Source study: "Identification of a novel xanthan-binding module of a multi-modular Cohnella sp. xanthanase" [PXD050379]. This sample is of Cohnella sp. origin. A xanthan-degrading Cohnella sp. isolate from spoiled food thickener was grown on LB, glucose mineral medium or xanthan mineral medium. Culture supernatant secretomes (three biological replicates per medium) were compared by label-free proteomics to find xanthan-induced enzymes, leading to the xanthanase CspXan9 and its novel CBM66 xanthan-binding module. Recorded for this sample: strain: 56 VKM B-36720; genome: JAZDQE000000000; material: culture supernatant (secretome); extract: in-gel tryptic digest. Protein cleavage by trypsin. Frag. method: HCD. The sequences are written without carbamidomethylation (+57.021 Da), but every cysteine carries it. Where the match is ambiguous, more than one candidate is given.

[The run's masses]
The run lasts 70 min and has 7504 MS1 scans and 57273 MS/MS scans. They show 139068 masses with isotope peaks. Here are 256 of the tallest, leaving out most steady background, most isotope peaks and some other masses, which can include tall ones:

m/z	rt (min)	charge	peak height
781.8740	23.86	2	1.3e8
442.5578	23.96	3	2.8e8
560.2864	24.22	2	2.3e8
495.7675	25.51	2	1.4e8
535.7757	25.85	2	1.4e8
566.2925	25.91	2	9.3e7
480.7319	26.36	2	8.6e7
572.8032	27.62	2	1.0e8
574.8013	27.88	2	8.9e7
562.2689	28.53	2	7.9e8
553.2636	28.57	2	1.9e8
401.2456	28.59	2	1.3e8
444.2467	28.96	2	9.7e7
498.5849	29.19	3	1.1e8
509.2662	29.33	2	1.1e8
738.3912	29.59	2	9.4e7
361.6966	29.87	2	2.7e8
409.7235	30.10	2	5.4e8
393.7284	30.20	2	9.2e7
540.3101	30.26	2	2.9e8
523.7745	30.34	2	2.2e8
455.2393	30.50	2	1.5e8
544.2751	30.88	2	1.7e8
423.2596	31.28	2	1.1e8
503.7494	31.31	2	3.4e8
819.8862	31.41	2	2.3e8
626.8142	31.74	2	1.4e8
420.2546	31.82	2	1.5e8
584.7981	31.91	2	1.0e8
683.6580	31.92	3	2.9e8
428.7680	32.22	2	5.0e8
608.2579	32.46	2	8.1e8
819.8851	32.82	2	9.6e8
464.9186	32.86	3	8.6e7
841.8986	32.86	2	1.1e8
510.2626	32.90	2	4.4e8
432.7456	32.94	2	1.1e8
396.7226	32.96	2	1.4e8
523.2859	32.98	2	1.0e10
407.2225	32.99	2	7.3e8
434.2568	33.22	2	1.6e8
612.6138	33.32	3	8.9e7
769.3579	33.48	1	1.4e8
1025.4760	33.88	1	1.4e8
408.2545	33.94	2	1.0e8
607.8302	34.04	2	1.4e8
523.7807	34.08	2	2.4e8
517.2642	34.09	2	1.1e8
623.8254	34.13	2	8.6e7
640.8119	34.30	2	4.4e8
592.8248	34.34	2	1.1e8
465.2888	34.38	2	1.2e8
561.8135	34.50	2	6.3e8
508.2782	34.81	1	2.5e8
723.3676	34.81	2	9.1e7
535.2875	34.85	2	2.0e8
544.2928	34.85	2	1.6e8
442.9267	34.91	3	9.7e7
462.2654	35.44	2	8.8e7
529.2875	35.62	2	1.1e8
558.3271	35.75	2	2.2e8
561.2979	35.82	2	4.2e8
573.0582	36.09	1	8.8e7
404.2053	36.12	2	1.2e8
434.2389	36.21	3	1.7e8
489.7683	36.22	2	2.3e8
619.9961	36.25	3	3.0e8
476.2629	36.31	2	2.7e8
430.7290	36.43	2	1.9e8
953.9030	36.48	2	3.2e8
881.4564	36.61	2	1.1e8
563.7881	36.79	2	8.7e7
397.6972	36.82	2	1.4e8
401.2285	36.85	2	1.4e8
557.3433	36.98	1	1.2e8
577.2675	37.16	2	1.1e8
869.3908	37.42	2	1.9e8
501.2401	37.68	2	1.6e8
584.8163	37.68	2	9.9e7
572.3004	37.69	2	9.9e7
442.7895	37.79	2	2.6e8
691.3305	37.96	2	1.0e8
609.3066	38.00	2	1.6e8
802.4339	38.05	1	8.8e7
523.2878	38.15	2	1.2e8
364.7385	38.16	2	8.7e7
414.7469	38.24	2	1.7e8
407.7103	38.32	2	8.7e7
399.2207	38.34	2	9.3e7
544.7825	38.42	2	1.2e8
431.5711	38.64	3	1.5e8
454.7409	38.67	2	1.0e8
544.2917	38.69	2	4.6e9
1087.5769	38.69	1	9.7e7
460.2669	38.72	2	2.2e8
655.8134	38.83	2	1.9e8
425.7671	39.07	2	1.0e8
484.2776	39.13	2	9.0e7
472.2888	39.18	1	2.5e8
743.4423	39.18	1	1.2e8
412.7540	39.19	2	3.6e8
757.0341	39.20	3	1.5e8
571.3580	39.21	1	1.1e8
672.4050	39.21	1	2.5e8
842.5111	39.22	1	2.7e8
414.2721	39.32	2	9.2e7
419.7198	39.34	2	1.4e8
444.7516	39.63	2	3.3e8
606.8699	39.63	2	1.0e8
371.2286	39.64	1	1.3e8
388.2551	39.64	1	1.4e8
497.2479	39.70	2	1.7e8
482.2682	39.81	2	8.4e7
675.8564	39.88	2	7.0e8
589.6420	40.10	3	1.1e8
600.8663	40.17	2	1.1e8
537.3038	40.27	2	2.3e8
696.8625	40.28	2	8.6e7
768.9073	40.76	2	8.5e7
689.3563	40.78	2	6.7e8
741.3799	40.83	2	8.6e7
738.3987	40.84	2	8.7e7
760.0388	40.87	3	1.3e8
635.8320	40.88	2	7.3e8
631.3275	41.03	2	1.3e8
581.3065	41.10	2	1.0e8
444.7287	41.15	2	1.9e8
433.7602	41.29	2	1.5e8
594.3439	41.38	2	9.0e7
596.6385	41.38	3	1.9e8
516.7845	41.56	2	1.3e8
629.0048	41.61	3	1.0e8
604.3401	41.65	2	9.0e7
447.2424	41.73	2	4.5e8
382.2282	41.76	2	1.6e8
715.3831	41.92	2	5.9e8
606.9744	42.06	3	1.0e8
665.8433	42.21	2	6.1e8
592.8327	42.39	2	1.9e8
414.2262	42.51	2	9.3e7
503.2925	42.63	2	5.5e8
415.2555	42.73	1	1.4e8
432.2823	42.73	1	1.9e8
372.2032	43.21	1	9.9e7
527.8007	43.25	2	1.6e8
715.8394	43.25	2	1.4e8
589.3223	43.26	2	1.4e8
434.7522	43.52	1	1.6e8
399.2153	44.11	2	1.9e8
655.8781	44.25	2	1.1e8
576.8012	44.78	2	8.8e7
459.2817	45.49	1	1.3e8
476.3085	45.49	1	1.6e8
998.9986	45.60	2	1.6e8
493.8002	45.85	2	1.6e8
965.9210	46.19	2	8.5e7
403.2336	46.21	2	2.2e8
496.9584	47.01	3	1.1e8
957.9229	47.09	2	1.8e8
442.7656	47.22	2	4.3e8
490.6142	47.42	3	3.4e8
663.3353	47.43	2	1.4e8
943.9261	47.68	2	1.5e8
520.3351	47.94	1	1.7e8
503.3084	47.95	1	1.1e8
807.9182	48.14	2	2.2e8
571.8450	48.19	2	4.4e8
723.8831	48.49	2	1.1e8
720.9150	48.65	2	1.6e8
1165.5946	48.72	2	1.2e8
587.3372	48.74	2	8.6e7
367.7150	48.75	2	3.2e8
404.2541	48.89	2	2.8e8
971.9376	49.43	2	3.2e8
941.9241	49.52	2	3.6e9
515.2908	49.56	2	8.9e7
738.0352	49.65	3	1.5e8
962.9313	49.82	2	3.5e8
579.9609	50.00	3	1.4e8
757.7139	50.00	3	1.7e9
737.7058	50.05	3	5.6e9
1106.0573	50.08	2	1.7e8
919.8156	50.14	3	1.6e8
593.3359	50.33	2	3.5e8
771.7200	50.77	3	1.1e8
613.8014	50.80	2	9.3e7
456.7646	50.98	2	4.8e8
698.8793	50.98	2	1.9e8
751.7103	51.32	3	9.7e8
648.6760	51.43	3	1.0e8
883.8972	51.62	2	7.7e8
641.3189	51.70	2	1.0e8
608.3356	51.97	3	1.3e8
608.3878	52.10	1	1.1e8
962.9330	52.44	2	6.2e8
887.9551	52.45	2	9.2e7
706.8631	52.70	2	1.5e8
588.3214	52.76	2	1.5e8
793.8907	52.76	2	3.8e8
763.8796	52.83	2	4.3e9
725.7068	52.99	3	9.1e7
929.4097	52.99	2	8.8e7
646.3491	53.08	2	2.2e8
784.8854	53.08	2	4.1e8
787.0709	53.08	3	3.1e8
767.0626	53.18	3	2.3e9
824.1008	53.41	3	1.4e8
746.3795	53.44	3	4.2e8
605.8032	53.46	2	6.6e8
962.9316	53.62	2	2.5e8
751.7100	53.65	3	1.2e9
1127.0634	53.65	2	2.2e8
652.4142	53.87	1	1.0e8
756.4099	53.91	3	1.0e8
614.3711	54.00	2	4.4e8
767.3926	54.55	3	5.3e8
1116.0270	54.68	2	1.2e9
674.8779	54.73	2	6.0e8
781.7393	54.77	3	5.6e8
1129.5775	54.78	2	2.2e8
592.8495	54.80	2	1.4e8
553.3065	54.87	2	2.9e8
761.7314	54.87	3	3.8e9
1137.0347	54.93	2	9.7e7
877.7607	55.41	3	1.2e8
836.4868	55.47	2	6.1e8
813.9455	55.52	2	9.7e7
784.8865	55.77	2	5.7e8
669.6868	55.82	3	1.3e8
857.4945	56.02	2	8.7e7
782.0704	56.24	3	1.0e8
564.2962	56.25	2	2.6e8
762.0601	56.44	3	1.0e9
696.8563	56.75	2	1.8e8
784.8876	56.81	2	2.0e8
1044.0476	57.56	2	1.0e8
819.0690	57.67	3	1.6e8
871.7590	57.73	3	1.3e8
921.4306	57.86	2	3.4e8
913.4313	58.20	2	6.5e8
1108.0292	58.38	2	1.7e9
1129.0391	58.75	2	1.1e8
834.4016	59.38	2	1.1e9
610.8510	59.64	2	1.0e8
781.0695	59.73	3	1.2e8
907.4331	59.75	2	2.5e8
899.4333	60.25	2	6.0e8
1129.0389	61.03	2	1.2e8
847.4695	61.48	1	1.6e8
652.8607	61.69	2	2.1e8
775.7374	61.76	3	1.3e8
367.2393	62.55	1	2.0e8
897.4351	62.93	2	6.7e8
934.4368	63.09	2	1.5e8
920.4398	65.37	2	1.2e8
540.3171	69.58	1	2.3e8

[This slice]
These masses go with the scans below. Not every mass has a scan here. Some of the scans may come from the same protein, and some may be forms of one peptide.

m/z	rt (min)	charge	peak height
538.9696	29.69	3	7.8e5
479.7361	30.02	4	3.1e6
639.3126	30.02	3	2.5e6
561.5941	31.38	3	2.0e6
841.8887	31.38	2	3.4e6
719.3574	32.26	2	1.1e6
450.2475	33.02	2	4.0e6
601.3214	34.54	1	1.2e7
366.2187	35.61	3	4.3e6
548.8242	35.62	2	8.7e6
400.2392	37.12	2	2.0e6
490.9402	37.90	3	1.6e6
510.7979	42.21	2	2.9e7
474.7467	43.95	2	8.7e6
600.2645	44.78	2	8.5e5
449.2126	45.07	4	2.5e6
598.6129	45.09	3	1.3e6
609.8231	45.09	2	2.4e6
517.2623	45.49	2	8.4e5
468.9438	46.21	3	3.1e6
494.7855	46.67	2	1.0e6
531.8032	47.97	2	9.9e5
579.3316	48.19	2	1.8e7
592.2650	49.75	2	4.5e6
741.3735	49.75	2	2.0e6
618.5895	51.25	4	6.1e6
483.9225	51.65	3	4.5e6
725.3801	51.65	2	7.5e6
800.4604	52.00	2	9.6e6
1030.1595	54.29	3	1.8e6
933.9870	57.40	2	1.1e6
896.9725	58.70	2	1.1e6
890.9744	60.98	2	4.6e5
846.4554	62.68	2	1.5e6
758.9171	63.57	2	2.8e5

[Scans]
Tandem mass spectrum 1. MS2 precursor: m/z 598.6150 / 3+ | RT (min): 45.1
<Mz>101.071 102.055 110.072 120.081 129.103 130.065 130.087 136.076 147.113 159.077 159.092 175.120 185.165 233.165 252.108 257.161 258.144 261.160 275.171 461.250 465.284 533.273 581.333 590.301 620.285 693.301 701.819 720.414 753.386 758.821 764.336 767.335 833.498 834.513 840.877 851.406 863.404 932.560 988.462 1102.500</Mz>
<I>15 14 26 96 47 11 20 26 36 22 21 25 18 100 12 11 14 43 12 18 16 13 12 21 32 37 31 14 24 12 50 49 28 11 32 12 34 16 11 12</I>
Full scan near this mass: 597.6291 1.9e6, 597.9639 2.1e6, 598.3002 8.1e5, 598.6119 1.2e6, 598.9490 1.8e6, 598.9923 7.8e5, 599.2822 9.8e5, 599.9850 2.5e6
Fragment matches: 101.071 is Imm-Q, 102.055 is Imm-E, 110.072 is Imm-H, 120.081 is Imm-F, 129.103 is y1-H2O, 130.087 is y1-NH3, 136.076 is Imm-Y, 147.113 is y1, 159.092 is Imm-W, 233.165 is a2, 252.108 is int. HN, 257.161 is y2-H2O, 258.144 is y2-NH3, 261.160 is b2, 275.171 is y2, 461.250 is y3, 590.301 is y4, 620.285 is y9²⁺, 693.301 is y10-NH3²⁺, 701.819 is y10²⁺, 758.821 is y11-NH3²⁺, 767.335 is y11²⁺, 840.877 is y12²⁺, 851.406 is y6, 988.462 is y7, 1102.500 is y8
Proposed peptide: LFMYHNHNFEWQK
Match confidence: 99%
Other possibilities: none in contention
Source protein: Sugar phosphate isomerase/epimerase (KB449_09750, A0ABT6TEY1, Cohnella hashimotonis)
Looks chimeric with: LTHLPTGIVVACQTER, 3+, precursor 598.99. Ions: 175.120 is y1, 465.284 is b4, 764.336 is y6, 863.404 is y7, 932.560 is b9

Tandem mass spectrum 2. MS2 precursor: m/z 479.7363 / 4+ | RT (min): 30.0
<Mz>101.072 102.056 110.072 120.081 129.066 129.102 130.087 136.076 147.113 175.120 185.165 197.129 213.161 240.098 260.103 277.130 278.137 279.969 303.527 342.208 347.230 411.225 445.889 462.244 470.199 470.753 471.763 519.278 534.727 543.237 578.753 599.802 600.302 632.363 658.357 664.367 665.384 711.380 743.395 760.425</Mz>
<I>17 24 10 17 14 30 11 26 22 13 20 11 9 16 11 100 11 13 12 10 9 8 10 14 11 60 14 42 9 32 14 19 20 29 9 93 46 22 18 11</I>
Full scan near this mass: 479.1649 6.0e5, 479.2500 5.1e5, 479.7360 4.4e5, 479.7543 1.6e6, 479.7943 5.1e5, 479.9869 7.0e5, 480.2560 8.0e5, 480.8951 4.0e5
Fragment matches: 101.072 is Imm-Q, 102.056 is Imm-E, 110.072 is Imm-H, 120.081 is Imm-F, 129.102 is y1-H2O, 130.087 is y1-NH3, 147.113 is y1, 347.230 is y3, 470.199 is b8-NH3²⁺, 519.278 is y5, 534.727 is b9-NH3²⁺, 543.237 is b9²⁺, 578.753 is b10²⁺, 632.363 is y6, 743.395 is y7-NH3, 760.425 is y7
Proposed peptide: FKAHDENNEAQIGDTVK
Match confidence: 90%
Other possibilities: none in contention
Source protein: Small ribosomal subunit protein uS17 (rpsQ, A0ABT6T992, Cohnella hashimotonis)

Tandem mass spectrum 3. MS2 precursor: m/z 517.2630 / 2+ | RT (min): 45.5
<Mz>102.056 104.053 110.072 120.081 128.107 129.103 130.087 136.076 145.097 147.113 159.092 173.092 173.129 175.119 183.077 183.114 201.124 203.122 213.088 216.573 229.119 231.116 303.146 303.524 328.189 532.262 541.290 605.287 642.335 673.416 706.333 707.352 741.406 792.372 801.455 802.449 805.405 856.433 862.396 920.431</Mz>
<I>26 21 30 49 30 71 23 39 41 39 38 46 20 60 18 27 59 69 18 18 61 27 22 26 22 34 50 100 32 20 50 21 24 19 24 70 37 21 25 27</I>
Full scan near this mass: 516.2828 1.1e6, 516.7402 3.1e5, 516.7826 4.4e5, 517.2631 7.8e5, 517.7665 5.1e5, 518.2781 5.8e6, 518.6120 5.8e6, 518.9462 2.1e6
Fragment matches: 104.053 is Imm-M, 159.092 is Imm-W, 175.119 is y1, 201.124 is a2, 229.119 is b2, 303.146 is y4²⁺, 328.189 is b3, 541.290 is y4-CH4SO, 605.287 is y4, 642.335 is y5-CH4SO, 706.333 is y5, 741.406 is y6-CH4SO, 805.405 is y6, 856.433 is y7-CH4SO, 920.431 is y7
Proposed peptide: LDVTPM[Oxidation]WR
Match confidence: 98%
Other possibilities: none in contention
Source protein: Cytochrome b6 (KB449_11085, A0ABT6TG17, Cohnella hashimotonis)

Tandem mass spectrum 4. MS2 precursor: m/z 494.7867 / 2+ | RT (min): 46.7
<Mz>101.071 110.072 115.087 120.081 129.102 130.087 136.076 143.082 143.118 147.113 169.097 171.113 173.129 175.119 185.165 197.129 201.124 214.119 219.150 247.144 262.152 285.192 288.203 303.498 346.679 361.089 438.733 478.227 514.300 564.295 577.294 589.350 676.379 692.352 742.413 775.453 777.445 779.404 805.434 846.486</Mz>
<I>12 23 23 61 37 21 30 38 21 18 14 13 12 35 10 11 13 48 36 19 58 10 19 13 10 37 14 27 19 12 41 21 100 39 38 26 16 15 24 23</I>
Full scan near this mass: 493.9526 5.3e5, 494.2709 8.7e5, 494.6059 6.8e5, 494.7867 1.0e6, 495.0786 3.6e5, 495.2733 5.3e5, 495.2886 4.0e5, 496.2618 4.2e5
Fragment matches: 115.087 is a2, 143.082 is b2, 175.119 is y1, 214.119 is b3, 288.203 is y2, 589.350 is y5, 676.379 is y6, 775.453 is y7, 846.486 is y8
Proposed peptide: AAAVSGLMLR
Match confidence: 99%
Other possibilities: none in contention
Source protein: 2,3-diaminopropionate biosynthesis protein SbnB (KB449_27415, A0ABT6TS08, Cohnella hashimotonis)

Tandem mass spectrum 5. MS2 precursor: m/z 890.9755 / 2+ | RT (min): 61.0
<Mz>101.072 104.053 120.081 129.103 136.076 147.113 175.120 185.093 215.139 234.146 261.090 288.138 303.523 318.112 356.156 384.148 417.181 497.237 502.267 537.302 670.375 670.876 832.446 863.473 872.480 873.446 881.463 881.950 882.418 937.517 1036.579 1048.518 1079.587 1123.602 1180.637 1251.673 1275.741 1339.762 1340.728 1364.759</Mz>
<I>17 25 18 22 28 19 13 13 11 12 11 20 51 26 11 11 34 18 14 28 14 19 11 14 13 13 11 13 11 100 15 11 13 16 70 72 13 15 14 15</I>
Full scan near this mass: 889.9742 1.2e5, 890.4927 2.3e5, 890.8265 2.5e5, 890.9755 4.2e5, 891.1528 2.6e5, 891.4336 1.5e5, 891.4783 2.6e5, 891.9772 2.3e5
Fragment matches: 104.053 is Imm-M, 129.103 is a2, 136.076 is Imm-Y, 147.113 is y1, 261.090 is int. ME, 288.138 is b3, 318.112 is int. GME, 417.181 is b4, 537.302 is y5, 937.517 is y8, 1036.579 is y9, 1180.637 is y11, 1251.673 is y12, 1364.759 is y13
Proposed peptide: VGMEIAGSVPW[Trp->Kynurenin]IGGYIK
Match confidence: 85%
Other possibilities: none in contention
Source protein: Cytochrome b6 (KB449_11085, A0ABT6TG17, Cohnella hashimotonis)

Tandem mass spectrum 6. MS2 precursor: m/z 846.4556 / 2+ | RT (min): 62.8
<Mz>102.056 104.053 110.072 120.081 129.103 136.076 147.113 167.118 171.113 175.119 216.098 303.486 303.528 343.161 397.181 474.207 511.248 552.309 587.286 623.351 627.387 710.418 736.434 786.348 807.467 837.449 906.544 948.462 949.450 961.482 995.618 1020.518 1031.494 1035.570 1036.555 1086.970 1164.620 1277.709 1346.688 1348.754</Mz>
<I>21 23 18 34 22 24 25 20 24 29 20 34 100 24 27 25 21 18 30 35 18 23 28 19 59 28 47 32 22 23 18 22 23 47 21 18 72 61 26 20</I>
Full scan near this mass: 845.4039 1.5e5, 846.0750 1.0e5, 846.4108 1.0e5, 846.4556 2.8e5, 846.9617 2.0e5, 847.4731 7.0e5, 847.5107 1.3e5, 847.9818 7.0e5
Fragment matches: 102.056 is Imm-E, 136.076 is Imm-Y, 171.113 is int. VA, 175.119 is y1, 216.098 is int. NT, 397.181 is b5-H2O, 511.248 is b6-NH3, 552.309 is y4, 623.351 is y5, 736.434 is y6, 786.348 is b8, 807.467 is y7, 837.449 is prec-H2O²⁺, 906.544 is y8, 1035.570 is y9, 1164.620 is y10, 1277.709 is y11, 1348.754 is y12
Proposed peptide: AGNTALEEVALALYTR
Match confidence: 99%
Other possibilities: none in contention
Source protein: 2-isopropylmalate synthase (leuA, A0ABT6TLH5, Cohnella hashimotonis)

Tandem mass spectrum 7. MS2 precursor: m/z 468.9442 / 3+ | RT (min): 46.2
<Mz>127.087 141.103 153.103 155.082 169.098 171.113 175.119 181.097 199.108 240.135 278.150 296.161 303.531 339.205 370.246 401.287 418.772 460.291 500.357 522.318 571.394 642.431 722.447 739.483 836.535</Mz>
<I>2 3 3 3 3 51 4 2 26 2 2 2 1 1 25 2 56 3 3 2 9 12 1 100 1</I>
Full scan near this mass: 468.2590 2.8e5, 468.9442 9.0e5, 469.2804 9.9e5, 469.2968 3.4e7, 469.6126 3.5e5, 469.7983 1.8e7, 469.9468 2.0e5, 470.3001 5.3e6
Fragment matches: 175.119 is y1, 339.205 is b6-H2O²⁺, 522.318 is y4
Proposed peptide: IHIFLATSPIHR
Match confidence: 60%
Other possibilities: none in contention
Source protein: 2-isopropylmalate synthase (leuA, A0ABT6TLH5, Cohnella hashimotonis), if the peptide is right

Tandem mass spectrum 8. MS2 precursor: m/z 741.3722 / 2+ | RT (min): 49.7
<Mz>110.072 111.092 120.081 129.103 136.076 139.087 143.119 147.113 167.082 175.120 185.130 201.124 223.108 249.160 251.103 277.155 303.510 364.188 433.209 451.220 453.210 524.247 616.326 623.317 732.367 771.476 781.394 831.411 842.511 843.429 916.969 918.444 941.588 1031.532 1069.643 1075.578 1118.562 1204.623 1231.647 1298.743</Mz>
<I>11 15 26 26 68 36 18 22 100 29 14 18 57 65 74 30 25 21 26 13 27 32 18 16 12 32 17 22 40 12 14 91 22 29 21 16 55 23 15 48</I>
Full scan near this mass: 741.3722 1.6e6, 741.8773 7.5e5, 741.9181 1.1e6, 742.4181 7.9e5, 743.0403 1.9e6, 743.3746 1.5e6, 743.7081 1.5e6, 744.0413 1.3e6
Fragment matches: 110.072 is Imm-H, 136.076 is Imm-Y, 175.120 is y1, 201.124 is int. LS, 223.108 is a2, 249.160 is int. YL-CO, 251.103 is b2, 277.155 is int. YL, 364.188 is b3, 433.209 is b4-H2O, 451.220 is b4, 616.326 is y10²⁺, 732.367 is prec-H2O²⁺, 831.411 is y6, 918.444 is y7, 1031.532 is y8, 1118.562 is y9, 1231.647 is y10
Proposed peptide: SYLSLSTW[Dioxidation]SLHR
Match confidence: 85%
Other possibilities: none in contention
Source protein: TIM barrel protein (KB449_17765, A0ABT6TJ21, Cohnella hashimotonis)

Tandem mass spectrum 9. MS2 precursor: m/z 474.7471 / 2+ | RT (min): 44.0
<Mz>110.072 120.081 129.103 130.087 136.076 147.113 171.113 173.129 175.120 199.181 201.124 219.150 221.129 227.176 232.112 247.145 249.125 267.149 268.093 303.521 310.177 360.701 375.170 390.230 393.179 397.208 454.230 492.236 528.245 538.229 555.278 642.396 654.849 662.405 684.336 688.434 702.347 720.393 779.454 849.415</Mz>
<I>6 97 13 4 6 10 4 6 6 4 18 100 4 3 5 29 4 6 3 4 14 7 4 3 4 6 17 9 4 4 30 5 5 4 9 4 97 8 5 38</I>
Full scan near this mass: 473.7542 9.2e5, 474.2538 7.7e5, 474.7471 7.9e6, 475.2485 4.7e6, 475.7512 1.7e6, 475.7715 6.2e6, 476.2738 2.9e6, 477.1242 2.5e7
Fragment matches: 120.081 is Imm-F, 129.103 is y1-H2O, 130.087 is y1-NH3, 136.076 is Imm-Y, 147.113 is y1, 219.150 is a2, 221.129 is int. FT-CO, 247.145 is b2, 249.125 is int. FT, 310.177 is y2, 393.179 is int. FTGS, 397.208 is y3, 454.230 is y4, 555.278 is y5, 684.336 is y6-H2O, 702.347 is y6, 849.415 is y7
Proposed peptide: VFFTGSYK
Match confidence: 99%
Other possibilities: none in contention
Source protein: Cytochrome b6 (KB449_11085, A0ABT6TG17, Cohnella hashimotonis)

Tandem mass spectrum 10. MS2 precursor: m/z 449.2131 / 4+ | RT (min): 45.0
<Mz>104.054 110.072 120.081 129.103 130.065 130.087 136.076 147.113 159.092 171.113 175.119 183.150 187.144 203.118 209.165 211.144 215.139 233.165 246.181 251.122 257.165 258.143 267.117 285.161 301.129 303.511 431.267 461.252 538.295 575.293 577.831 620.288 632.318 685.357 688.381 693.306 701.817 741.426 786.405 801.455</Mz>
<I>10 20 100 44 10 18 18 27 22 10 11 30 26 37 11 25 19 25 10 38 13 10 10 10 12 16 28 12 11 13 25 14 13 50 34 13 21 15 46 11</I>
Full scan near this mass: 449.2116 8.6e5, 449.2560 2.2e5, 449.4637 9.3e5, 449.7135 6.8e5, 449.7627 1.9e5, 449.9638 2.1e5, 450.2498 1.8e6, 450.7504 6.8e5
Same neutral mass as scan 1, in a different charge state and at about the same time. Recurring here: scan 1's y1, y3, y9²⁺ and y10²⁺.
Fragment matches: 104.054 is Imm-M, 110.072 is Imm-H, 120.081 is Imm-F, 129.103 is y1-H2O, 130.087 is y1-NH3, 136.076 is Imm-Y, 147.113 is y1, 159.092 is Imm-W, 233.165 is a2, 258.143 is y2-NH3, 461.252 is y3, 620.288 is y9²⁺, 693.306 is y10-NH3²⁺, 701.817 is y10²⁺
Proposed peptide: LFMYHNHNFEWQK
Match confidence: 90%
Other possibilities: none in contention
Source protein: Sugar phosphate isomerase/epimerase (KB449_09750, A0ABT6TEY1, Cohnella hashimotonis)

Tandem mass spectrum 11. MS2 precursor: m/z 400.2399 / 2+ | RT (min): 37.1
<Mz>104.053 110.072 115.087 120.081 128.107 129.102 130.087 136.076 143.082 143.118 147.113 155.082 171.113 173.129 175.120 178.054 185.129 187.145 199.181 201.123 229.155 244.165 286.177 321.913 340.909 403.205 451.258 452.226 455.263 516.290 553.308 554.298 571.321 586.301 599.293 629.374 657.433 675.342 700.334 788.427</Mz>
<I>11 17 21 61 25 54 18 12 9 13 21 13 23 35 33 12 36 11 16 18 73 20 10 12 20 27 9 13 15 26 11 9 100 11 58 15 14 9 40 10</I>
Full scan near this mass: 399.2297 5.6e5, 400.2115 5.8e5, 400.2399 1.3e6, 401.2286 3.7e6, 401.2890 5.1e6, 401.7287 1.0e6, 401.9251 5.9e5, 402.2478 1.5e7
Fragment matches: 229.155 is y2, 286.177 is y3, 553.308 is b6-H2O, 554.298 is b6-NH3, 571.321 is b6
Proposed peptide: KQGISGPL
Match confidence: 90%
Other possibilities: none in contention
Source protein: Cytochrome b6 (KB449_11085, A0ABT6TG17, Cohnella hashimotonis)

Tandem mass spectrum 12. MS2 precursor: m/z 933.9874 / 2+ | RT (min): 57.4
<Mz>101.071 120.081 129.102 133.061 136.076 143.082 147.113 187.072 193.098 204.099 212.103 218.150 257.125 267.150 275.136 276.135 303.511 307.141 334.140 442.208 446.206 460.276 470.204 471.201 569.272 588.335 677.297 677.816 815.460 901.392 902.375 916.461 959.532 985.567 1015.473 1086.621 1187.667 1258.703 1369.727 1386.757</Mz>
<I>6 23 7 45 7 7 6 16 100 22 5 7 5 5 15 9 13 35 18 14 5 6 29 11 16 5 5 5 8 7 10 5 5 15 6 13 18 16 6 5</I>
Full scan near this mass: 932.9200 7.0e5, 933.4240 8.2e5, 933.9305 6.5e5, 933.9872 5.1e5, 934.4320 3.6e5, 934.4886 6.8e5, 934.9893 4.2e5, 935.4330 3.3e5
Fragment matches: 101.071 is Imm-Q, 120.081 is Imm-F, 129.102 is y1-H2O, 147.113 is y1, 187.072 is b2, 218.150 is y2, 334.140 is b3, 460.276 is y4, 588.335 is y5, 815.460 is y7, 985.567 is y9, 1086.621 is y10, 1187.667 is y11, 1258.703 is y12, 1369.727 is y13-NH3, 1386.757 is y13
Proposed peptide: GEFFQATTGLNLQEIAK
Match confidence: 99%
Other possibilities: none in contention
Source protein: 2-isopropylmalate synthase (leuA, A0ABT6TLH5, Cohnella hashimotonis)

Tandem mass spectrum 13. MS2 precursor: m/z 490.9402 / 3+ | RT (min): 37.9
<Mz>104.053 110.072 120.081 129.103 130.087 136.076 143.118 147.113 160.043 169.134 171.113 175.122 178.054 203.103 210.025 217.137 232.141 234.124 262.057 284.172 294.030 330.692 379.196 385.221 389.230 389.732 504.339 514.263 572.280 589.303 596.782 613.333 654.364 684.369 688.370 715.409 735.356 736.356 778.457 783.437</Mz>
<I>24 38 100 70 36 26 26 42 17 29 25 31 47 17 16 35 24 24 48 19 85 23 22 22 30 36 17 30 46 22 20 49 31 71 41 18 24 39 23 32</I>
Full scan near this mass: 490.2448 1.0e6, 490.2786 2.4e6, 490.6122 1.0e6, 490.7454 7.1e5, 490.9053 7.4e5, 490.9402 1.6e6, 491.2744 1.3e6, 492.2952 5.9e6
Fragment matches: 104.053 is Imm-M, 110.072 is Imm-H, 129.103 is y1-H2O, 130.087 is y1-NH3, 147.113 is y1, 284.172 is y2, 385.221 is y3, 514.263 is y4, 572.280 is b5-NH3, 589.303 is b5, 613.333 is y5, 684.369 is y6, 688.370 is b6, 783.437 is y7
Proposed peptide: MDKTIVVAVETHK
Match confidence: 99%
Other possibilities: none in contention
Source protein: Small ribosomal subunit protein uS17 (rpsQ, A0ABT6T992, Cohnella hashimotonis)

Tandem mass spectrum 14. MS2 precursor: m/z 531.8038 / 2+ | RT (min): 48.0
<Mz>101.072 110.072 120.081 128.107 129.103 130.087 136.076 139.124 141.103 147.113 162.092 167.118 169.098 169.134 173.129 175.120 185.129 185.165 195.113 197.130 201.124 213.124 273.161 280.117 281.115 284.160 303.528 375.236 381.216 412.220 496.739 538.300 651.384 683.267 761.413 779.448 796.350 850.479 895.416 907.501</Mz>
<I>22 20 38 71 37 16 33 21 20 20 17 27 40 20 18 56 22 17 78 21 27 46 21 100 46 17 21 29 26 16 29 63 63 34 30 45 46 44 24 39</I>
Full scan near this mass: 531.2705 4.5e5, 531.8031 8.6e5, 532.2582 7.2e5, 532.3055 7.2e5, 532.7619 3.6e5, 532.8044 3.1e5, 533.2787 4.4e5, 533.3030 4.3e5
Fragment matches: 101.072 is Imm-Q, 128.107 is a1, 136.076 is Imm-Y, 173.129 is int. TV-CO, 175.120 is y1, 185.129 is a2, 195.113 is b2-H2O, 201.124 is int. TV, 213.124 is b2, 284.160 is b3, 375.236 is y3, 381.216 is y6-H2O²⁺, 412.220 is b4, 538.300 is y4, 651.384 is y5, 779.448 is y6, 850.479 is y7, 907.501 is y8
Proposed peptide: [Acetyl]-LGAQLYTVR
Match confidence: 85%
Other possibilities: none in contention
Source protein: Sugar phosphate isomerase/epimerase (KB449_09750, A0ABT6TEY1, Cohnella hashimotonis)

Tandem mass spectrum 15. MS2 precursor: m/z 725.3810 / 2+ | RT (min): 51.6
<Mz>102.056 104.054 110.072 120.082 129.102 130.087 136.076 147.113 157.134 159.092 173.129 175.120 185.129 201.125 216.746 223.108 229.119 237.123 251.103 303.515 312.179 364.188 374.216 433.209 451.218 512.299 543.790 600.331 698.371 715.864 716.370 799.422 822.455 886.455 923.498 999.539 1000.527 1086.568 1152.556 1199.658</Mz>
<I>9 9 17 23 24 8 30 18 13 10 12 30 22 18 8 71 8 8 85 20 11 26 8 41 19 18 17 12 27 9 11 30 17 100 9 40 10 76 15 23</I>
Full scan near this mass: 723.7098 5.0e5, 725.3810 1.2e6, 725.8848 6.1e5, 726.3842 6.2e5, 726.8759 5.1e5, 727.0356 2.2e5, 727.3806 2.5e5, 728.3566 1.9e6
Relative to scan 8, this peptide measures about 31.98 Da lighter. Shared peaks include scan 8's b2, b3, b4 and y1. Shifted by that mass: that scan's y6 to 799.422, y7 to 886.455, y8 to 999.539, y9 to 1086.568, y10 to 1199.658.
Fragment matches: 110.072 is Imm-H, 136.076 is Imm-Y, 159.092 is Imm-W, 173.129 is int. LS-CO, 175.120 is y1, 201.125 is int. LS, 223.108 is a2, 251.103 is b2, 312.179 is y2, 364.188 is b3, 433.209 is b4-H2O, 451.218 is b4, 512.299 is y4, 543.790 is y9²⁺, 600.331 is y10²⁺, 698.371 is y5, 716.370 is prec-H2O²⁺, 799.422 is y6, 886.455 is y7, 999.539 is y8, 1086.568 is y9, 1199.658 is y10
Proposed peptide: SYLSLSTWSLHR
Match confidence: 99%
Other possibilities: none in contention
Source protein: TIM barrel protein (KB449_17765, A0ABT6TJ21, Cohnella hashimotonis)

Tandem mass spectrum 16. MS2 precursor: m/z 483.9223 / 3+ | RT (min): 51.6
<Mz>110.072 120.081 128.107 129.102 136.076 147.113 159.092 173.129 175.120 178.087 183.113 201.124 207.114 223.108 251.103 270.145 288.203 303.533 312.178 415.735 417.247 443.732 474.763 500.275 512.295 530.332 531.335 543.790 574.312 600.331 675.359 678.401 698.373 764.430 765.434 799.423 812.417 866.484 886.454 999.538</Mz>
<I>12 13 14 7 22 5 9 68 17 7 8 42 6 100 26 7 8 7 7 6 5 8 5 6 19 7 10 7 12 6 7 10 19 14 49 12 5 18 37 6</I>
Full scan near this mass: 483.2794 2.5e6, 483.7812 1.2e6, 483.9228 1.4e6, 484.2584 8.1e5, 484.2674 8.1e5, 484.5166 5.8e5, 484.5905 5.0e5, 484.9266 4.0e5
The same neutral mass as scan 15, in a different charge state and at about the same time. The peaks in common include that scan's y2, y4, y5, y6, y7, y8, y9²⁺ and y10²⁺.
Fragment matches: 110.072 is Imm-H, 136.076 is Imm-Y, 159.092 is Imm-W, 173.129 is int. LS-CO, 175.120 is y1, 183.113 is int. LS-H2O, 201.124 is int. LS, 223.108 is a2, 251.103 is b2, 312.178 is y2, 443.732 is y7²⁺, 500.275 is y8²⁺, 512.295 is y4, 543.790 is y9²⁺, 600.331 is y10²⁺, 698.373 is y5, 799.423 is y6, 886.454 is y7, 999.538 is y8
Proposed peptide: SYLSLSTWSLHR
Match confidence: 99%
Other possibilities: none in contention
Source protein: TIM barrel protein (KB449_17765, A0ABT6TJ21, Cohnella hashimotonis)

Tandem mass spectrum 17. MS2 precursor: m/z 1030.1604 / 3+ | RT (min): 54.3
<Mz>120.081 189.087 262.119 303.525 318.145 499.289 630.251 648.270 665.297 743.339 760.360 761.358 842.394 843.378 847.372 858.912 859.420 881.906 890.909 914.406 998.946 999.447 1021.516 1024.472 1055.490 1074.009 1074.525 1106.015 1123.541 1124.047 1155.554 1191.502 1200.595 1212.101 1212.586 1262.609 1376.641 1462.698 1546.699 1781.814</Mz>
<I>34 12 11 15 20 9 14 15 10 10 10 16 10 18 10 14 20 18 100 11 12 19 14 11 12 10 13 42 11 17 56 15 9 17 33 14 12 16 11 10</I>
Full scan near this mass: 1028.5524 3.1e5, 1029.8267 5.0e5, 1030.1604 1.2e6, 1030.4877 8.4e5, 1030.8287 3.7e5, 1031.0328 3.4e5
Fragment matches: no assignments
Proposed peptide: none found

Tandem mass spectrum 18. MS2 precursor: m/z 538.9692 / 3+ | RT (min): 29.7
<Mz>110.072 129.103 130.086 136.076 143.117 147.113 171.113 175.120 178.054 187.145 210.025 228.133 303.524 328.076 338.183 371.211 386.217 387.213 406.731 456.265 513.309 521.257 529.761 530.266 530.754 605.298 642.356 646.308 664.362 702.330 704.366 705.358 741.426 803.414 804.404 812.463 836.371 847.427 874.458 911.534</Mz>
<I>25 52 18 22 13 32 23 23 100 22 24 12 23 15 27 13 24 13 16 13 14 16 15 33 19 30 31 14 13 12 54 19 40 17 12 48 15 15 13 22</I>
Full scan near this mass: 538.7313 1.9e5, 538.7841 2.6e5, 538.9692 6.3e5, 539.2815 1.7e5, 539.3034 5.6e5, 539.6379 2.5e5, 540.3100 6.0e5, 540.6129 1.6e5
Fragment matches: 110.072 is Imm-H, 129.103 is y1-H2O, 130.086 is y1-NH3, 147.113 is y1, 371.211 is y6²⁺, 406.731 is y7²⁺, 456.265 is y8²⁺, 513.309 is y4, 605.298 is b5, 642.356 is y5, 704.366 is b6, 741.426 is y6, 812.463 is y7, 874.458 is b8, 911.534 is y8
Proposed peptide: M[Oxidation]DKTIVVAVETHKK
Match confidence: 99%
Other possibilities: none in contention
Source protein: Small ribosomal subunit protein uS17 (rpsQ, A0ABT6T992, Cohnella hashimotonis)

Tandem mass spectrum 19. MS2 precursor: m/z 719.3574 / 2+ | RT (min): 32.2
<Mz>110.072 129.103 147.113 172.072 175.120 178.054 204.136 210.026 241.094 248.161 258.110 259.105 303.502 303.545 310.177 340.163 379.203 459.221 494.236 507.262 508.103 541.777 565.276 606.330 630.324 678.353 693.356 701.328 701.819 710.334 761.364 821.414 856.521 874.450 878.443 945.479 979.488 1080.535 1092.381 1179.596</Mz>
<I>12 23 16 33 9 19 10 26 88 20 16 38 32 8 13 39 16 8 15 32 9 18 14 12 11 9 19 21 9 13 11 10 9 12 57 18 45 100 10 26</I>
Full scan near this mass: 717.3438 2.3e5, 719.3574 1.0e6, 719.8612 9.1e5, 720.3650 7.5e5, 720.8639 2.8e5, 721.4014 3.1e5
Fragment matches: 129.103 is y1-H2O, 147.113 is y1, 172.072 is b2, 241.094 is b3-H2O, 248.161 is y2, 259.105 is b3, 340.163 is b4-H2O, 379.203 is y3, 459.221 is b5, 507.262 is y5, 606.330 is y6, 693.356 is y7, 821.414 is y8, 878.443 is y9, 979.488 is y10, 1080.535 is y11, 1179.596 is y12
Proposed peptide: [Carbamyl]-AGSVTTGQSVGAMTK
Match confidence: 85%
Other possibilities: none in contention
Source protein: Stalk domain-containing protein (KB449_35745, A0ABT6TUD2, Cohnella hashimotonis)

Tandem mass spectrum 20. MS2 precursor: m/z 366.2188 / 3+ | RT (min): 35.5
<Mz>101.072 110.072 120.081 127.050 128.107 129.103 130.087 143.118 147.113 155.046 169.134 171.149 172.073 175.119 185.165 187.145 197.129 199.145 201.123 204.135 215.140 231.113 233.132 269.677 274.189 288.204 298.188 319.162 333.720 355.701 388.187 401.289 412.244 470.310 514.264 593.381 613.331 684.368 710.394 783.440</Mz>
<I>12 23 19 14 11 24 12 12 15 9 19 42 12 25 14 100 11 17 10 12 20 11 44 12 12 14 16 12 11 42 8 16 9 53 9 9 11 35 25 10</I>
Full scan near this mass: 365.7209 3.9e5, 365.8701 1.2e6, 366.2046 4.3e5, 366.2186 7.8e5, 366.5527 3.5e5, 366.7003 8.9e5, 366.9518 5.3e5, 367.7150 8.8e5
Relative to scan 13, this peptide measures about 374.16 Da lighter. Recurring here: that scan's y1, y4, y5, y6 and y7. Shifted by that mass: scan 13's b5 to 215.140 (b2 here).
Fragment matches: 110.072 is Imm-H, 129.103 is y1-H2O, 130.087 is y1-NH3, 147.113 is y1, 187.145 is a2, 197.129 is b2-H2O, 215.140 is b2, 514.264 is y4, 613.331 is y5, 684.368 is y6, 783.440 is y7
Proposed peptide: TIVVAVETHK
Match confidence: 99%
Other possibilities: none in contention
Source protein: Small ribosomal subunit protein uS17 (rpsQ, A0ABT6T992, Cohnella hashimotonis)

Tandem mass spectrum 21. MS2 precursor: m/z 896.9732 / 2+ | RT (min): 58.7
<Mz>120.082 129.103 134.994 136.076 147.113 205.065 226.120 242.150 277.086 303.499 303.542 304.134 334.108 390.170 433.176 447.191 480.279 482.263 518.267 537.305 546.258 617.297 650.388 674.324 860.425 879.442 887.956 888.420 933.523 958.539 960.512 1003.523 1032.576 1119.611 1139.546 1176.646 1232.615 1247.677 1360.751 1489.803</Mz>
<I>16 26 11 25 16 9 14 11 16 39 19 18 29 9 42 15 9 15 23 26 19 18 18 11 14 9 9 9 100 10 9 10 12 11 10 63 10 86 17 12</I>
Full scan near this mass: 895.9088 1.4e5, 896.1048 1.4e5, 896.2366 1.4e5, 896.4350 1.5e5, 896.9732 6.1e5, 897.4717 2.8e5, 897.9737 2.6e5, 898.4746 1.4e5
Fragment matches: 129.103 is a2, 136.076 is Imm-Y, 147.113 is y1, 205.065 is int. GM[Oxidation], 242.150 is int. IAG, 277.086 is int. M[Oxidation]E, 304.134 is b3, 334.108 is int. GM[Oxidation]E, 390.170 is int. M[Oxidation]EI, 433.176 is b4, 447.191 is int. GM[Oxidation]EI, 480.279 is y4, 482.263 is b5-CH4SO, 518.267 is a5, 537.305 is y5, 546.258 is b5, 617.297 is b6, 650.388 is y6, 674.324 is b7, 860.425 is b9, 887.956 is prec-H2O²⁺, 933.523 is y8, 1032.576 is y9, 1119.611 is y10, 1176.646 is y11, 1247.677 is y12, 1360.751 is y13, 1489.803 is y14
Proposed peptide: VGM[Oxidation]EIAGSVPWIGGYIK
Match confidence: 99%
Other possibilities: none in contention
Source protein: Cytochrome b6 (KB449_11085, A0ABT6TG17, Cohnella hashimotonis)

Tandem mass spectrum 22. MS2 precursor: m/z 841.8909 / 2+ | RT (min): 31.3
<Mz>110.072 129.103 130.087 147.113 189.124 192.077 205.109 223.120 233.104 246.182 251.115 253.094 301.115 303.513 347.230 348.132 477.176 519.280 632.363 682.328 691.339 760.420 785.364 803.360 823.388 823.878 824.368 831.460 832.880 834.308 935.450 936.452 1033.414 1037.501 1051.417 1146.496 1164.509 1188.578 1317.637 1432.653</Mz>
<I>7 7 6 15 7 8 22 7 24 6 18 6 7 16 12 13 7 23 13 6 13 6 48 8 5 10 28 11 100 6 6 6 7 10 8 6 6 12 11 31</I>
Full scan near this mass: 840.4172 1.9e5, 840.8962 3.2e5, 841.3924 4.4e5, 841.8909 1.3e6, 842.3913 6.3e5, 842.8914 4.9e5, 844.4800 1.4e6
Compared with scan 2, this peptide measures about 233.15 Da lighter. The peaks in common include that scan's y1, y3, y5, y6 and y7.
Fragment matches: 110.072 is Imm-H, 129.103 is y1-H2O, 130.087 is y1-NH3, 147.113 is y1, 223.120 is a2, 233.104 is b2-H2O, 246.182 is y2, 251.115 is b2, 253.094 is int. HD, 347.230 is y3, 348.132 is b3-H2O, 477.176 is b4-H2O, 519.280 is y5, 632.363 is y6, 760.420 is y7, 785.364 is y14²⁺, 831.460 is y8, 832.880 is prec-H2O²⁺, 834.308 is b7-H2O, 1051.417 is b9, 1317.637 is y12, 1432.653 is y13
Proposed peptide: [Acetyl]-AHDENNEAQIGDTVK
Match confidence: 80%
Other possibilities: none in contention
Source protein: Small ribosomal subunit protein uS17 (rpsQ, A0ABT6T992, Cohnella hashimotonis), if the peptide is right

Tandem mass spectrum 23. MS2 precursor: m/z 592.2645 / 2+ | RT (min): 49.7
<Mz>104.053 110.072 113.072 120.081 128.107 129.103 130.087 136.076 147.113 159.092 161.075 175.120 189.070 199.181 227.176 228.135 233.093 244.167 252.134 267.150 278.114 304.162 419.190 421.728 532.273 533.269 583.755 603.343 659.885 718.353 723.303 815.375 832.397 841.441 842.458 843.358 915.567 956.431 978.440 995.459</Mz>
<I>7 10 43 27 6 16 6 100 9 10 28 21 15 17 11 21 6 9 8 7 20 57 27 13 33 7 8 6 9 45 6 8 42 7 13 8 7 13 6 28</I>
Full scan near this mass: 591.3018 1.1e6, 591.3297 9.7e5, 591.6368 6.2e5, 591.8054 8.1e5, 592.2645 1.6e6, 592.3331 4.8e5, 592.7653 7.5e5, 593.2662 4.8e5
Fragment matches: 104.053 is Imm-M, 136.076 is Imm-Y, 159.092 is Imm-W, 161.075 is a2, 175.120 is y1, 189.070 is b2, 278.114 is int. YN, 304.162 is y2, 419.190 is y3, 532.273 is y4, 583.755 is prec-NH3²⁺, 718.353 is y5, 815.375 is y6-NH3, 832.397 is y6, 978.440 is y7-NH3, 995.459 is y7
Proposed peptide: GMYNWIDER
Match confidence: 99%
Other possibilities: none in contention
Source protein: Cytochrome b6 (KB449_11085, A0ABT6TG17, Cohnella hashimotonis)

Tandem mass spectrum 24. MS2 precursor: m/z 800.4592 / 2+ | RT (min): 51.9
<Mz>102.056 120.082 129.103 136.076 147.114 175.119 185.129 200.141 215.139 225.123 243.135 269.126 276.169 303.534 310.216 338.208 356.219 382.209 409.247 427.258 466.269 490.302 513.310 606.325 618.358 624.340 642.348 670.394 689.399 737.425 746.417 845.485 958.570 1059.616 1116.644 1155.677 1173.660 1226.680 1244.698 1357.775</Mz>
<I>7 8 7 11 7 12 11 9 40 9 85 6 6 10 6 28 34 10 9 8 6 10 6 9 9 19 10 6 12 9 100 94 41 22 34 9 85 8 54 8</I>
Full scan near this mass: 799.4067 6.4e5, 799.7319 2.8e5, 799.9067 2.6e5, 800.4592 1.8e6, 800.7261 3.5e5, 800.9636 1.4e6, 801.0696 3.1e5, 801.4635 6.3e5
Fragment matches: 102.056 is a1, 175.119 is y1, 185.129 is int. LA, 215.139 is a2, 225.123 is b2-H2O, 243.135 is b2, 276.169 is y2, 338.208 is b3-H2O, 356.219 is b3, 409.247 is b4-H2O, 427.258 is b4, 466.269 is b5-H2O, 490.302 is y4, 618.358 is y5, 624.340 is b7-H2O, 642.348 is b7, 670.394 is y14-H2O²⁺, 689.399 is y6, 737.425 is b8-H2O, 746.417 is y7, 845.485 is y8, 958.570 is y9, 1059.616 is y10, 1116.644 is y11, 1173.660 is y12, 1226.680 is y13-H2O, 1244.698 is y13, 1357.775 is y14
Proposed peptide: ELLAGGTIVGAQTLTR
Match confidence: 99%
Other possibilities: none in contention
Source protein: Cytochrome b6 (KB449_11085, A0ABT6TG17, Cohnella hashimotonis)

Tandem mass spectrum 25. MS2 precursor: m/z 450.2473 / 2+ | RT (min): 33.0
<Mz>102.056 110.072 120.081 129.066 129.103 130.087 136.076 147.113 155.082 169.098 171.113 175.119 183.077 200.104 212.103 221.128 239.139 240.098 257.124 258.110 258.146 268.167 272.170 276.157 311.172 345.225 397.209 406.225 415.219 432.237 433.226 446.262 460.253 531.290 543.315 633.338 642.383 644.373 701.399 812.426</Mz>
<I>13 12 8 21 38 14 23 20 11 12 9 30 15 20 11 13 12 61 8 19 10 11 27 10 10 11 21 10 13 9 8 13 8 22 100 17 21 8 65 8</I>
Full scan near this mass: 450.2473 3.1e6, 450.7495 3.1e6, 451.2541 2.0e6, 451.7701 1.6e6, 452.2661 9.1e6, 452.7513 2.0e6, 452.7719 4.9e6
Fragment matches: 102.056 is a1, 129.103 is y1-H2O, 130.087 is y1-NH3, 147.113 is y1, 240.098 is b2-H2O, 258.110 is b2, 258.146 is y2-H2O, 268.167 is int. PGI, 276.157 is y2, 397.209 is int. PGIE, 446.262 is y4, 543.315 is y5, 642.383 is y6
Proposed peptide: EQVPGIEK
Match confidence: 99%
Other possibilities: none in contention
Source protein: 2-isopropylmalate synthase (leuA, A0ABT6TLH5, Cohnella hashimotonis)

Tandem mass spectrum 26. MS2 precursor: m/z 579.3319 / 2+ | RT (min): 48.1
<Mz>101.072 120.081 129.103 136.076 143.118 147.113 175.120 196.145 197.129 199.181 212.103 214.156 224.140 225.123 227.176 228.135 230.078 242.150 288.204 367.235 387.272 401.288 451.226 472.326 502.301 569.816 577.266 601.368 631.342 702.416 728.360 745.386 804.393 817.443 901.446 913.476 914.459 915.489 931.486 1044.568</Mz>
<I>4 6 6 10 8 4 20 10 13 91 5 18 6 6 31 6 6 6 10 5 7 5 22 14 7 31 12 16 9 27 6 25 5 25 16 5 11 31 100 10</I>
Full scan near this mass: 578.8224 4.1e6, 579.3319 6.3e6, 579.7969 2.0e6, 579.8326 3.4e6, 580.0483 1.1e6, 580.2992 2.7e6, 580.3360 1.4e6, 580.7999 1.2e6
Fragment matches: 175.120 is y1, 199.181 is a2, 227.176 is b2, 228.135 is int. LN, 230.078 is int. ND, 288.204 is y2, 401.288 is y3, 472.326 is y4, 601.368 is y5, 702.416 is y6, 817.443 is y7, 913.476 is y8-H2O, 914.459 is y8-NH3, 931.486 is y8, 1044.568 is y9
Proposed peptide: LLNDTEALIR
Match confidence: 99%
Other possibilities: none in contention
Source protein: Sugar phosphate isomerase/epimerase (KB449_09750, A0ABT6TEY1, Cohnella hashimotonis)

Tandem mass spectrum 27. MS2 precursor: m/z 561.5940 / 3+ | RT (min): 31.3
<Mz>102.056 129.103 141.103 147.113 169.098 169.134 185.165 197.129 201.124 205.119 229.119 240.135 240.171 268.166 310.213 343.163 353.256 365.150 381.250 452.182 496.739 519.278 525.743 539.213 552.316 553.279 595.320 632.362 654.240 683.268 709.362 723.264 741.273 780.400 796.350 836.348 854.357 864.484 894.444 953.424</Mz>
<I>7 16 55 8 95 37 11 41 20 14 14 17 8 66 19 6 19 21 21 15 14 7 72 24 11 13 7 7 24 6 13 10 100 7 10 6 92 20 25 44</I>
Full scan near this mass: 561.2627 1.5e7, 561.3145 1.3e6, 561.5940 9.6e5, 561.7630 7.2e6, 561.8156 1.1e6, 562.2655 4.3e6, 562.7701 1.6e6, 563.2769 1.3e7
Fragment matches: 102.056 is Imm-E, 129.103 is y1-H2O, 147.113 is y1, 519.278 is y5, 632.362 is y6, 723.264 is b6
Proposed peptide: [Acetyl]-AHDENNEAQIGDTVK
Match confidence: 35%
Other possibilities: none in contention
Source protein: Small ribosomal subunit protein uS17 (rpsQ, A0ABT6T992, Cohnella hashimotonis), if the peptide is right

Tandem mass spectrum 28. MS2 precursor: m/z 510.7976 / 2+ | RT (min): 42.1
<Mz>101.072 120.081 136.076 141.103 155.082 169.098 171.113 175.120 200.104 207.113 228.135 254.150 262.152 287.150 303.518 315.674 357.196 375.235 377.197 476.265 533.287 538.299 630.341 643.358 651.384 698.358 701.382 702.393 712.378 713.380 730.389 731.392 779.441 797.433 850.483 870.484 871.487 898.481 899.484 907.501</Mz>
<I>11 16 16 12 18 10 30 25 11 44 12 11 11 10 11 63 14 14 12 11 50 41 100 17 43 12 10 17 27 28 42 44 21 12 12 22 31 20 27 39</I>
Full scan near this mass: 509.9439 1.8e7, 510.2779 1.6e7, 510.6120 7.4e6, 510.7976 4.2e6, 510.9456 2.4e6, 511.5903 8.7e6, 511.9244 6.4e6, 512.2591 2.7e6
Against scan 14, the neutral mass is about 42.01 Da lighter. Shared peaks include scan 14's y1, y3, y4, y5, y6, y7 and y8. Moved by the same mass: that scan's b2 to 171.113.
Fragment matches: 101.072 is Imm-Q, 136.076 is Imm-Y, 171.113 is b2, 175.120 is y1, 375.235 is y3, 538.299 is y4, 651.384 is y5, 779.441 is y6, 850.483 is y7, 907.501 is y8
Proposed peptide: LGAQLYTVR
Match confidence: 99%
Other possibilities: none in contention
Source protein: Sugar phosphate isomerase/epimerase (KB449_09750, A0ABT6TEY1, Cohnella hashimotonis)
Looks chimeric with: FRPIESPAPGVMAR, 3+, precursor 509.94. Ions: 377.197 is y3, 476.265 is y4, 533.287 is y5, 630.341 is y6, 643.358 is b5, 701.382 is y7, 730.389 is b6, 898.481 is b8

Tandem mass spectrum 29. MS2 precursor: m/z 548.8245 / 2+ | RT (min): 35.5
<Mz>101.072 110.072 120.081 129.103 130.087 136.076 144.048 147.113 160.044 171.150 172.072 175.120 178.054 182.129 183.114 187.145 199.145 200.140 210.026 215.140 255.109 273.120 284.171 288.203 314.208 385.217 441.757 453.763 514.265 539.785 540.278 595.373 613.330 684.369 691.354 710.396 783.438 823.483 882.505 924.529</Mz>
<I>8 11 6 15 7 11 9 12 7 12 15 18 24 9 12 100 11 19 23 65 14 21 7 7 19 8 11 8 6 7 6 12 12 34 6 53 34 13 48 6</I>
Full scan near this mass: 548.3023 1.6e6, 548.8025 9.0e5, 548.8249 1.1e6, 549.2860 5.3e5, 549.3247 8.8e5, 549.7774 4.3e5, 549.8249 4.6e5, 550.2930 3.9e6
The same neutral mass as scan 20, at another charge and at about the same time. The peaks in common include that scan's b2, y1, y4, y5, y6 and y7.
Fragment matches: 110.072 is Imm-H, 129.103 is y1-H2O, 130.087 is y1-NH3, 147.113 is y1, 171.150 is int. VV-CO, 187.145 is a2, 199.145 is int. VV, 215.140 is b2, 284.171 is y2, 314.208 is b3, 385.217 is y3, 441.757 is y8²⁺, 514.265 is y4, 613.330 is y5, 684.369 is y6, 783.438 is y7, 882.505 is y8
Proposed peptide: TIVVAVETHK
Match confidence: 99%
Other possibilities: none in contention
Source protein: Small ribosomal subunit protein uS17 (rpsQ, A0ABT6T992, Cohnella hashimotonis)

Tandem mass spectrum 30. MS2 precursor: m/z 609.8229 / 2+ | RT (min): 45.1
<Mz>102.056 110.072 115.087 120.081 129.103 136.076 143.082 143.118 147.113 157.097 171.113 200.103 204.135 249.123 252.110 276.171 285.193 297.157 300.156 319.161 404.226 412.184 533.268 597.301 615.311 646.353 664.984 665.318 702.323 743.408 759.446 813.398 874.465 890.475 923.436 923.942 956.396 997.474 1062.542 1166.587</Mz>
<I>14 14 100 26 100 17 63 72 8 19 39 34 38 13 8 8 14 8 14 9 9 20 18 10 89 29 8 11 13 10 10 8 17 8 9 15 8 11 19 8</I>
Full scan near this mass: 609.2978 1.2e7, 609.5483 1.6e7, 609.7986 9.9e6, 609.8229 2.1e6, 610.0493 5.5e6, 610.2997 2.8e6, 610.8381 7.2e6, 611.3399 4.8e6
Fragment matches: 102.056 is Imm-E, 129.103 is a2, 157.097 is b2, 404.226 is y4, 533.268 is y5, 646.353 is y6, 874.465 is y8, 1062.542 is y10
Proposed peptide: GVSTDILEASAR
Match confidence: 99%
Other possibilities: none in contention
Source protein: 2-isopropylmalate synthase (leuA, A0ABT6TLH5, Cohnella hashimotonis)
Looks chimeric with: AAGLEFGYHNHAFEFKPAQDGK, 4+, precursor 609.30. Ions: 143.082 is b2, 147.113 is y1, 200.103 is b3, 204.135 is y2, 319.161 is y3, 615.311 is y6, 743.408 is y7, 890.475 is y8, 1166.587 is y10

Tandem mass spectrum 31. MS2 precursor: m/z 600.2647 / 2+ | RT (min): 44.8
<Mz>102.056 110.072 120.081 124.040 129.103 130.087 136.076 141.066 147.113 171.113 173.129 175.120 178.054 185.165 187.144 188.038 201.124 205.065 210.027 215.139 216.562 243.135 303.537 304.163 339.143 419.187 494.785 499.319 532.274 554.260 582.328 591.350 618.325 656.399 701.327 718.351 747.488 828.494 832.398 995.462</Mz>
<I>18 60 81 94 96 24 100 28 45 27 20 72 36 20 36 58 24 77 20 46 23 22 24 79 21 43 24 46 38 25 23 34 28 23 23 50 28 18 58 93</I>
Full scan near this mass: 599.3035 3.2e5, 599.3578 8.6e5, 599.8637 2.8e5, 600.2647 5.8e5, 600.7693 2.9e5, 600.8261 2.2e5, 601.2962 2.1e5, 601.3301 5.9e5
Relative to scan 23, this peptide measures about 16.00 Da heavier. Recurring here: scan 23's y1, y2, y3, y4, y5, y6 and y7. Moved by the same mass: scan 23's b2 to 205.065.
Fragment matches: 102.056 is Imm-E, 136.076 is Imm-Y, 141.066 is b2-CH4SO, 175.120 is y1, 205.065 is b2, 304.163 is y2, 419.187 is y3, 532.274 is y4, 701.327 is y5-NH3, 718.351 is y5, 832.398 is y6, 995.462 is y7
Proposed peptide: GM[Oxidation]YNWIDER
Match confidence: 99%
Other possibilities: none in contention
Source protein: Cytochrome b6 (KB449_11085, A0ABT6TG17, Cohnella hashimotonis)

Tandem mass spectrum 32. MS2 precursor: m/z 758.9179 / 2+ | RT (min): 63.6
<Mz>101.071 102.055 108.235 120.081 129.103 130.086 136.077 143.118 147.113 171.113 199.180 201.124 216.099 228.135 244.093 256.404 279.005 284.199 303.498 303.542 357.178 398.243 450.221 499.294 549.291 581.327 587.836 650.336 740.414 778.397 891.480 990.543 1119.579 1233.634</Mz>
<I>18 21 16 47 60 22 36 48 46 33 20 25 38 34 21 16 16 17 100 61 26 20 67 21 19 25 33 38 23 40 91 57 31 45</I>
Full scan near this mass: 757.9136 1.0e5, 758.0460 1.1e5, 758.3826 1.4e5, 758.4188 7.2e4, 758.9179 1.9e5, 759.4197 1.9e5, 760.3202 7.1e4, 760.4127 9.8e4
Fragment matches: 101.071 is Imm-Q, 102.055 is Imm-E, 129.103 is y1-H2O, 130.086 is y1-NH3, 143.118 is a2, 147.113 is y1, 171.113 is b2, 201.124 is int. TV, 216.099 is int. NE-CO, 228.135 is int. LN, 244.093 is int. NE, 284.199 is b3, 357.178 is int. LNE, 398.243 is b4, 450.221 is y4, 549.291 is y5, 650.336 is y6, 778.397 is y7, 891.480 is y8, 990.543 is y9, 1119.579 is y10, 1233.634 is y11
Proposed peptide: GLLNEVLQTVSESK
Match confidence: 99%
Other possibilities: none in contention
Source protein: GTP pyrophosphokinase (KB449_08015, A0ABT6TF37, Cohnella hashimotonis)

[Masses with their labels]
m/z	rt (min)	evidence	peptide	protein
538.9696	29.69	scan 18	M[Oxidation]DKTIVVAVETHKK	rpsQ
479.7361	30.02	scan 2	FKAHDENNEAQIGDTVK	rpsQ
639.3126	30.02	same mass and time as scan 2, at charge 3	FKAHDENNEAQIGDTVK	rpsQ
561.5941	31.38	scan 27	[Acetyl]-AHDENNEAQIGDTVK (only a guess)	rpsQ, if the peptide is right
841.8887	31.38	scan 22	[Acetyl]-AHDENNEAQIGDTVK (uncertain)	rpsQ, if the peptide is right
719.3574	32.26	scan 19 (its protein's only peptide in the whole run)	[Carbamyl]-AGSVTTGQSVGAMTK	Stalk domain-containing protein (A0ABT6TUD2) (rests on one peptide)
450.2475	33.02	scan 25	EQVPGIEK	leuA
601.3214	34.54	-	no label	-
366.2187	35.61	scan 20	TIVVAVETHK	rpsQ
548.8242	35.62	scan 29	TIVVAVETHK	rpsQ
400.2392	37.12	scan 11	KQGISGPL	Cytochrome b6 (A0ABT6TG17)
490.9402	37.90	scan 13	MDKTIVVAVETHK	rpsQ
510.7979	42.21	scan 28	LGAQLYTVR	Sugar phosphate isomerase/epimerase (A0ABT6TEY1)
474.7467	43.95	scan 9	VFFTGSYK	Cytochrome b6 (A0ABT6TG17)
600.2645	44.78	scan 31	GM[Oxidation]YNWIDER	Cytochrome b6 (A0ABT6TG17)
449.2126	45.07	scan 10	LFMYHNHNFEWQK	Sugar phosphate isomerase/epimerase (A0ABT6TEY1)
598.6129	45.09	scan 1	LFMYHNHNFEWQK	Sugar phosphate isomerase/epimerase (A0ABT6TEY1)
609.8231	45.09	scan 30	GVSTDILEASAR	leuA
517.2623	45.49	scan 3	LDVTPM[Oxidation]WR	Cytochrome b6 (A0ABT6TG17)
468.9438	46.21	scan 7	IHIFLATSPIHR (uncertain)	leuA, if the peptide is right
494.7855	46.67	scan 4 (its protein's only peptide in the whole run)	AAAVSGLMLR	2,3-diaminopropionate biosynthesis protein SbnB (A0ABT6TS08) (rests on one peptide)
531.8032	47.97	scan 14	[Acetyl]-LGAQLYTVR	Sugar phosphate isomerase/epimerase (A0ABT6TEY1)
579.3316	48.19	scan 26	LLNDTEALIR	Sugar phosphate isomerase/epimerase (A0ABT6TEY1)
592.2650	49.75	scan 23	GMYNWIDER	Cytochrome b6 (A0ABT6TG17)
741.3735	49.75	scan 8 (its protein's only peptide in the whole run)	SYLSLSTW[Dioxidation]SLHR	TIM barrel protein (A0ABT6TJ21) (rests on one peptide)
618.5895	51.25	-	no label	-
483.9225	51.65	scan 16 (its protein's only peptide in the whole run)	SYLSLSTWSLHR	TIM barrel protein (A0ABT6TJ21) (rests on one peptide)
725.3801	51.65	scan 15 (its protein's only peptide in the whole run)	SYLSLSTWSLHR	TIM barrel protein (A0ABT6TJ21) (rests on one peptide)
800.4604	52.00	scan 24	ELLAGGTIVGAQTLTR	Cytochrome b6 (A0ABT6TG17)
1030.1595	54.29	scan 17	no label	-
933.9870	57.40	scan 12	GEFFQATTGLNLQEIAK	leuA
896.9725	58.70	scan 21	VGM[Oxidation]EIAGSVPWIGGYIK	Cytochrome b6 (A0ABT6TG17)
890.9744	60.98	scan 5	VGMEIAGSVPW[Trp->Kynurenin]IGGYIK	Cytochrome b6 (A0ABT6TG17)
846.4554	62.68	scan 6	AGNTALEEVALALYTR	leuA
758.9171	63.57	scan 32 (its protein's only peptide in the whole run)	GLLNEVLQTVSESK	GTP pyrophosphokinase (A0ABT6TF37) (rests on one peptide)

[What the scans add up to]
- Scans 1, 10, 14, 26 and 28: 3 peptides of Sugar phosphate isomerase/epimerase (KB449_09750, A0ABT6TEY1, Cohnella hashimotonis). These scans cover residues 3-11, 69-78 and 123-135 of its 252 residues.
- Scans 2, 13, 18, 20 and 29: 4 peptides of Small ribosomal subunit protein uS17 (rpsQ, A0ABT6T992, Cohnella hashimotonis). These scans cover residues 19-32 and 46-62 of its 87 residues. Scans 22 and 27 may belong here too.
- Scans 3, 5, 9, 11, 21, 23, 24 and 31: 6 peptides of Cytochrome b6 (KB449_11085, A0ABT6TG17, Cohnella hashimotonis). These scans cover residues 4-20, 112-119, 158-190 and 216-223 of its 223 residues.
- Scans 6, 12, 25 and 30: 4 peptides of 2-isopropylmalate synthase (leuA, A0ABT6TLH5, Cohnella hashimotonis). These scans cover residues 188-195, 235-267 and 478-489 of its 518 residues. Scan 7 may belong here too.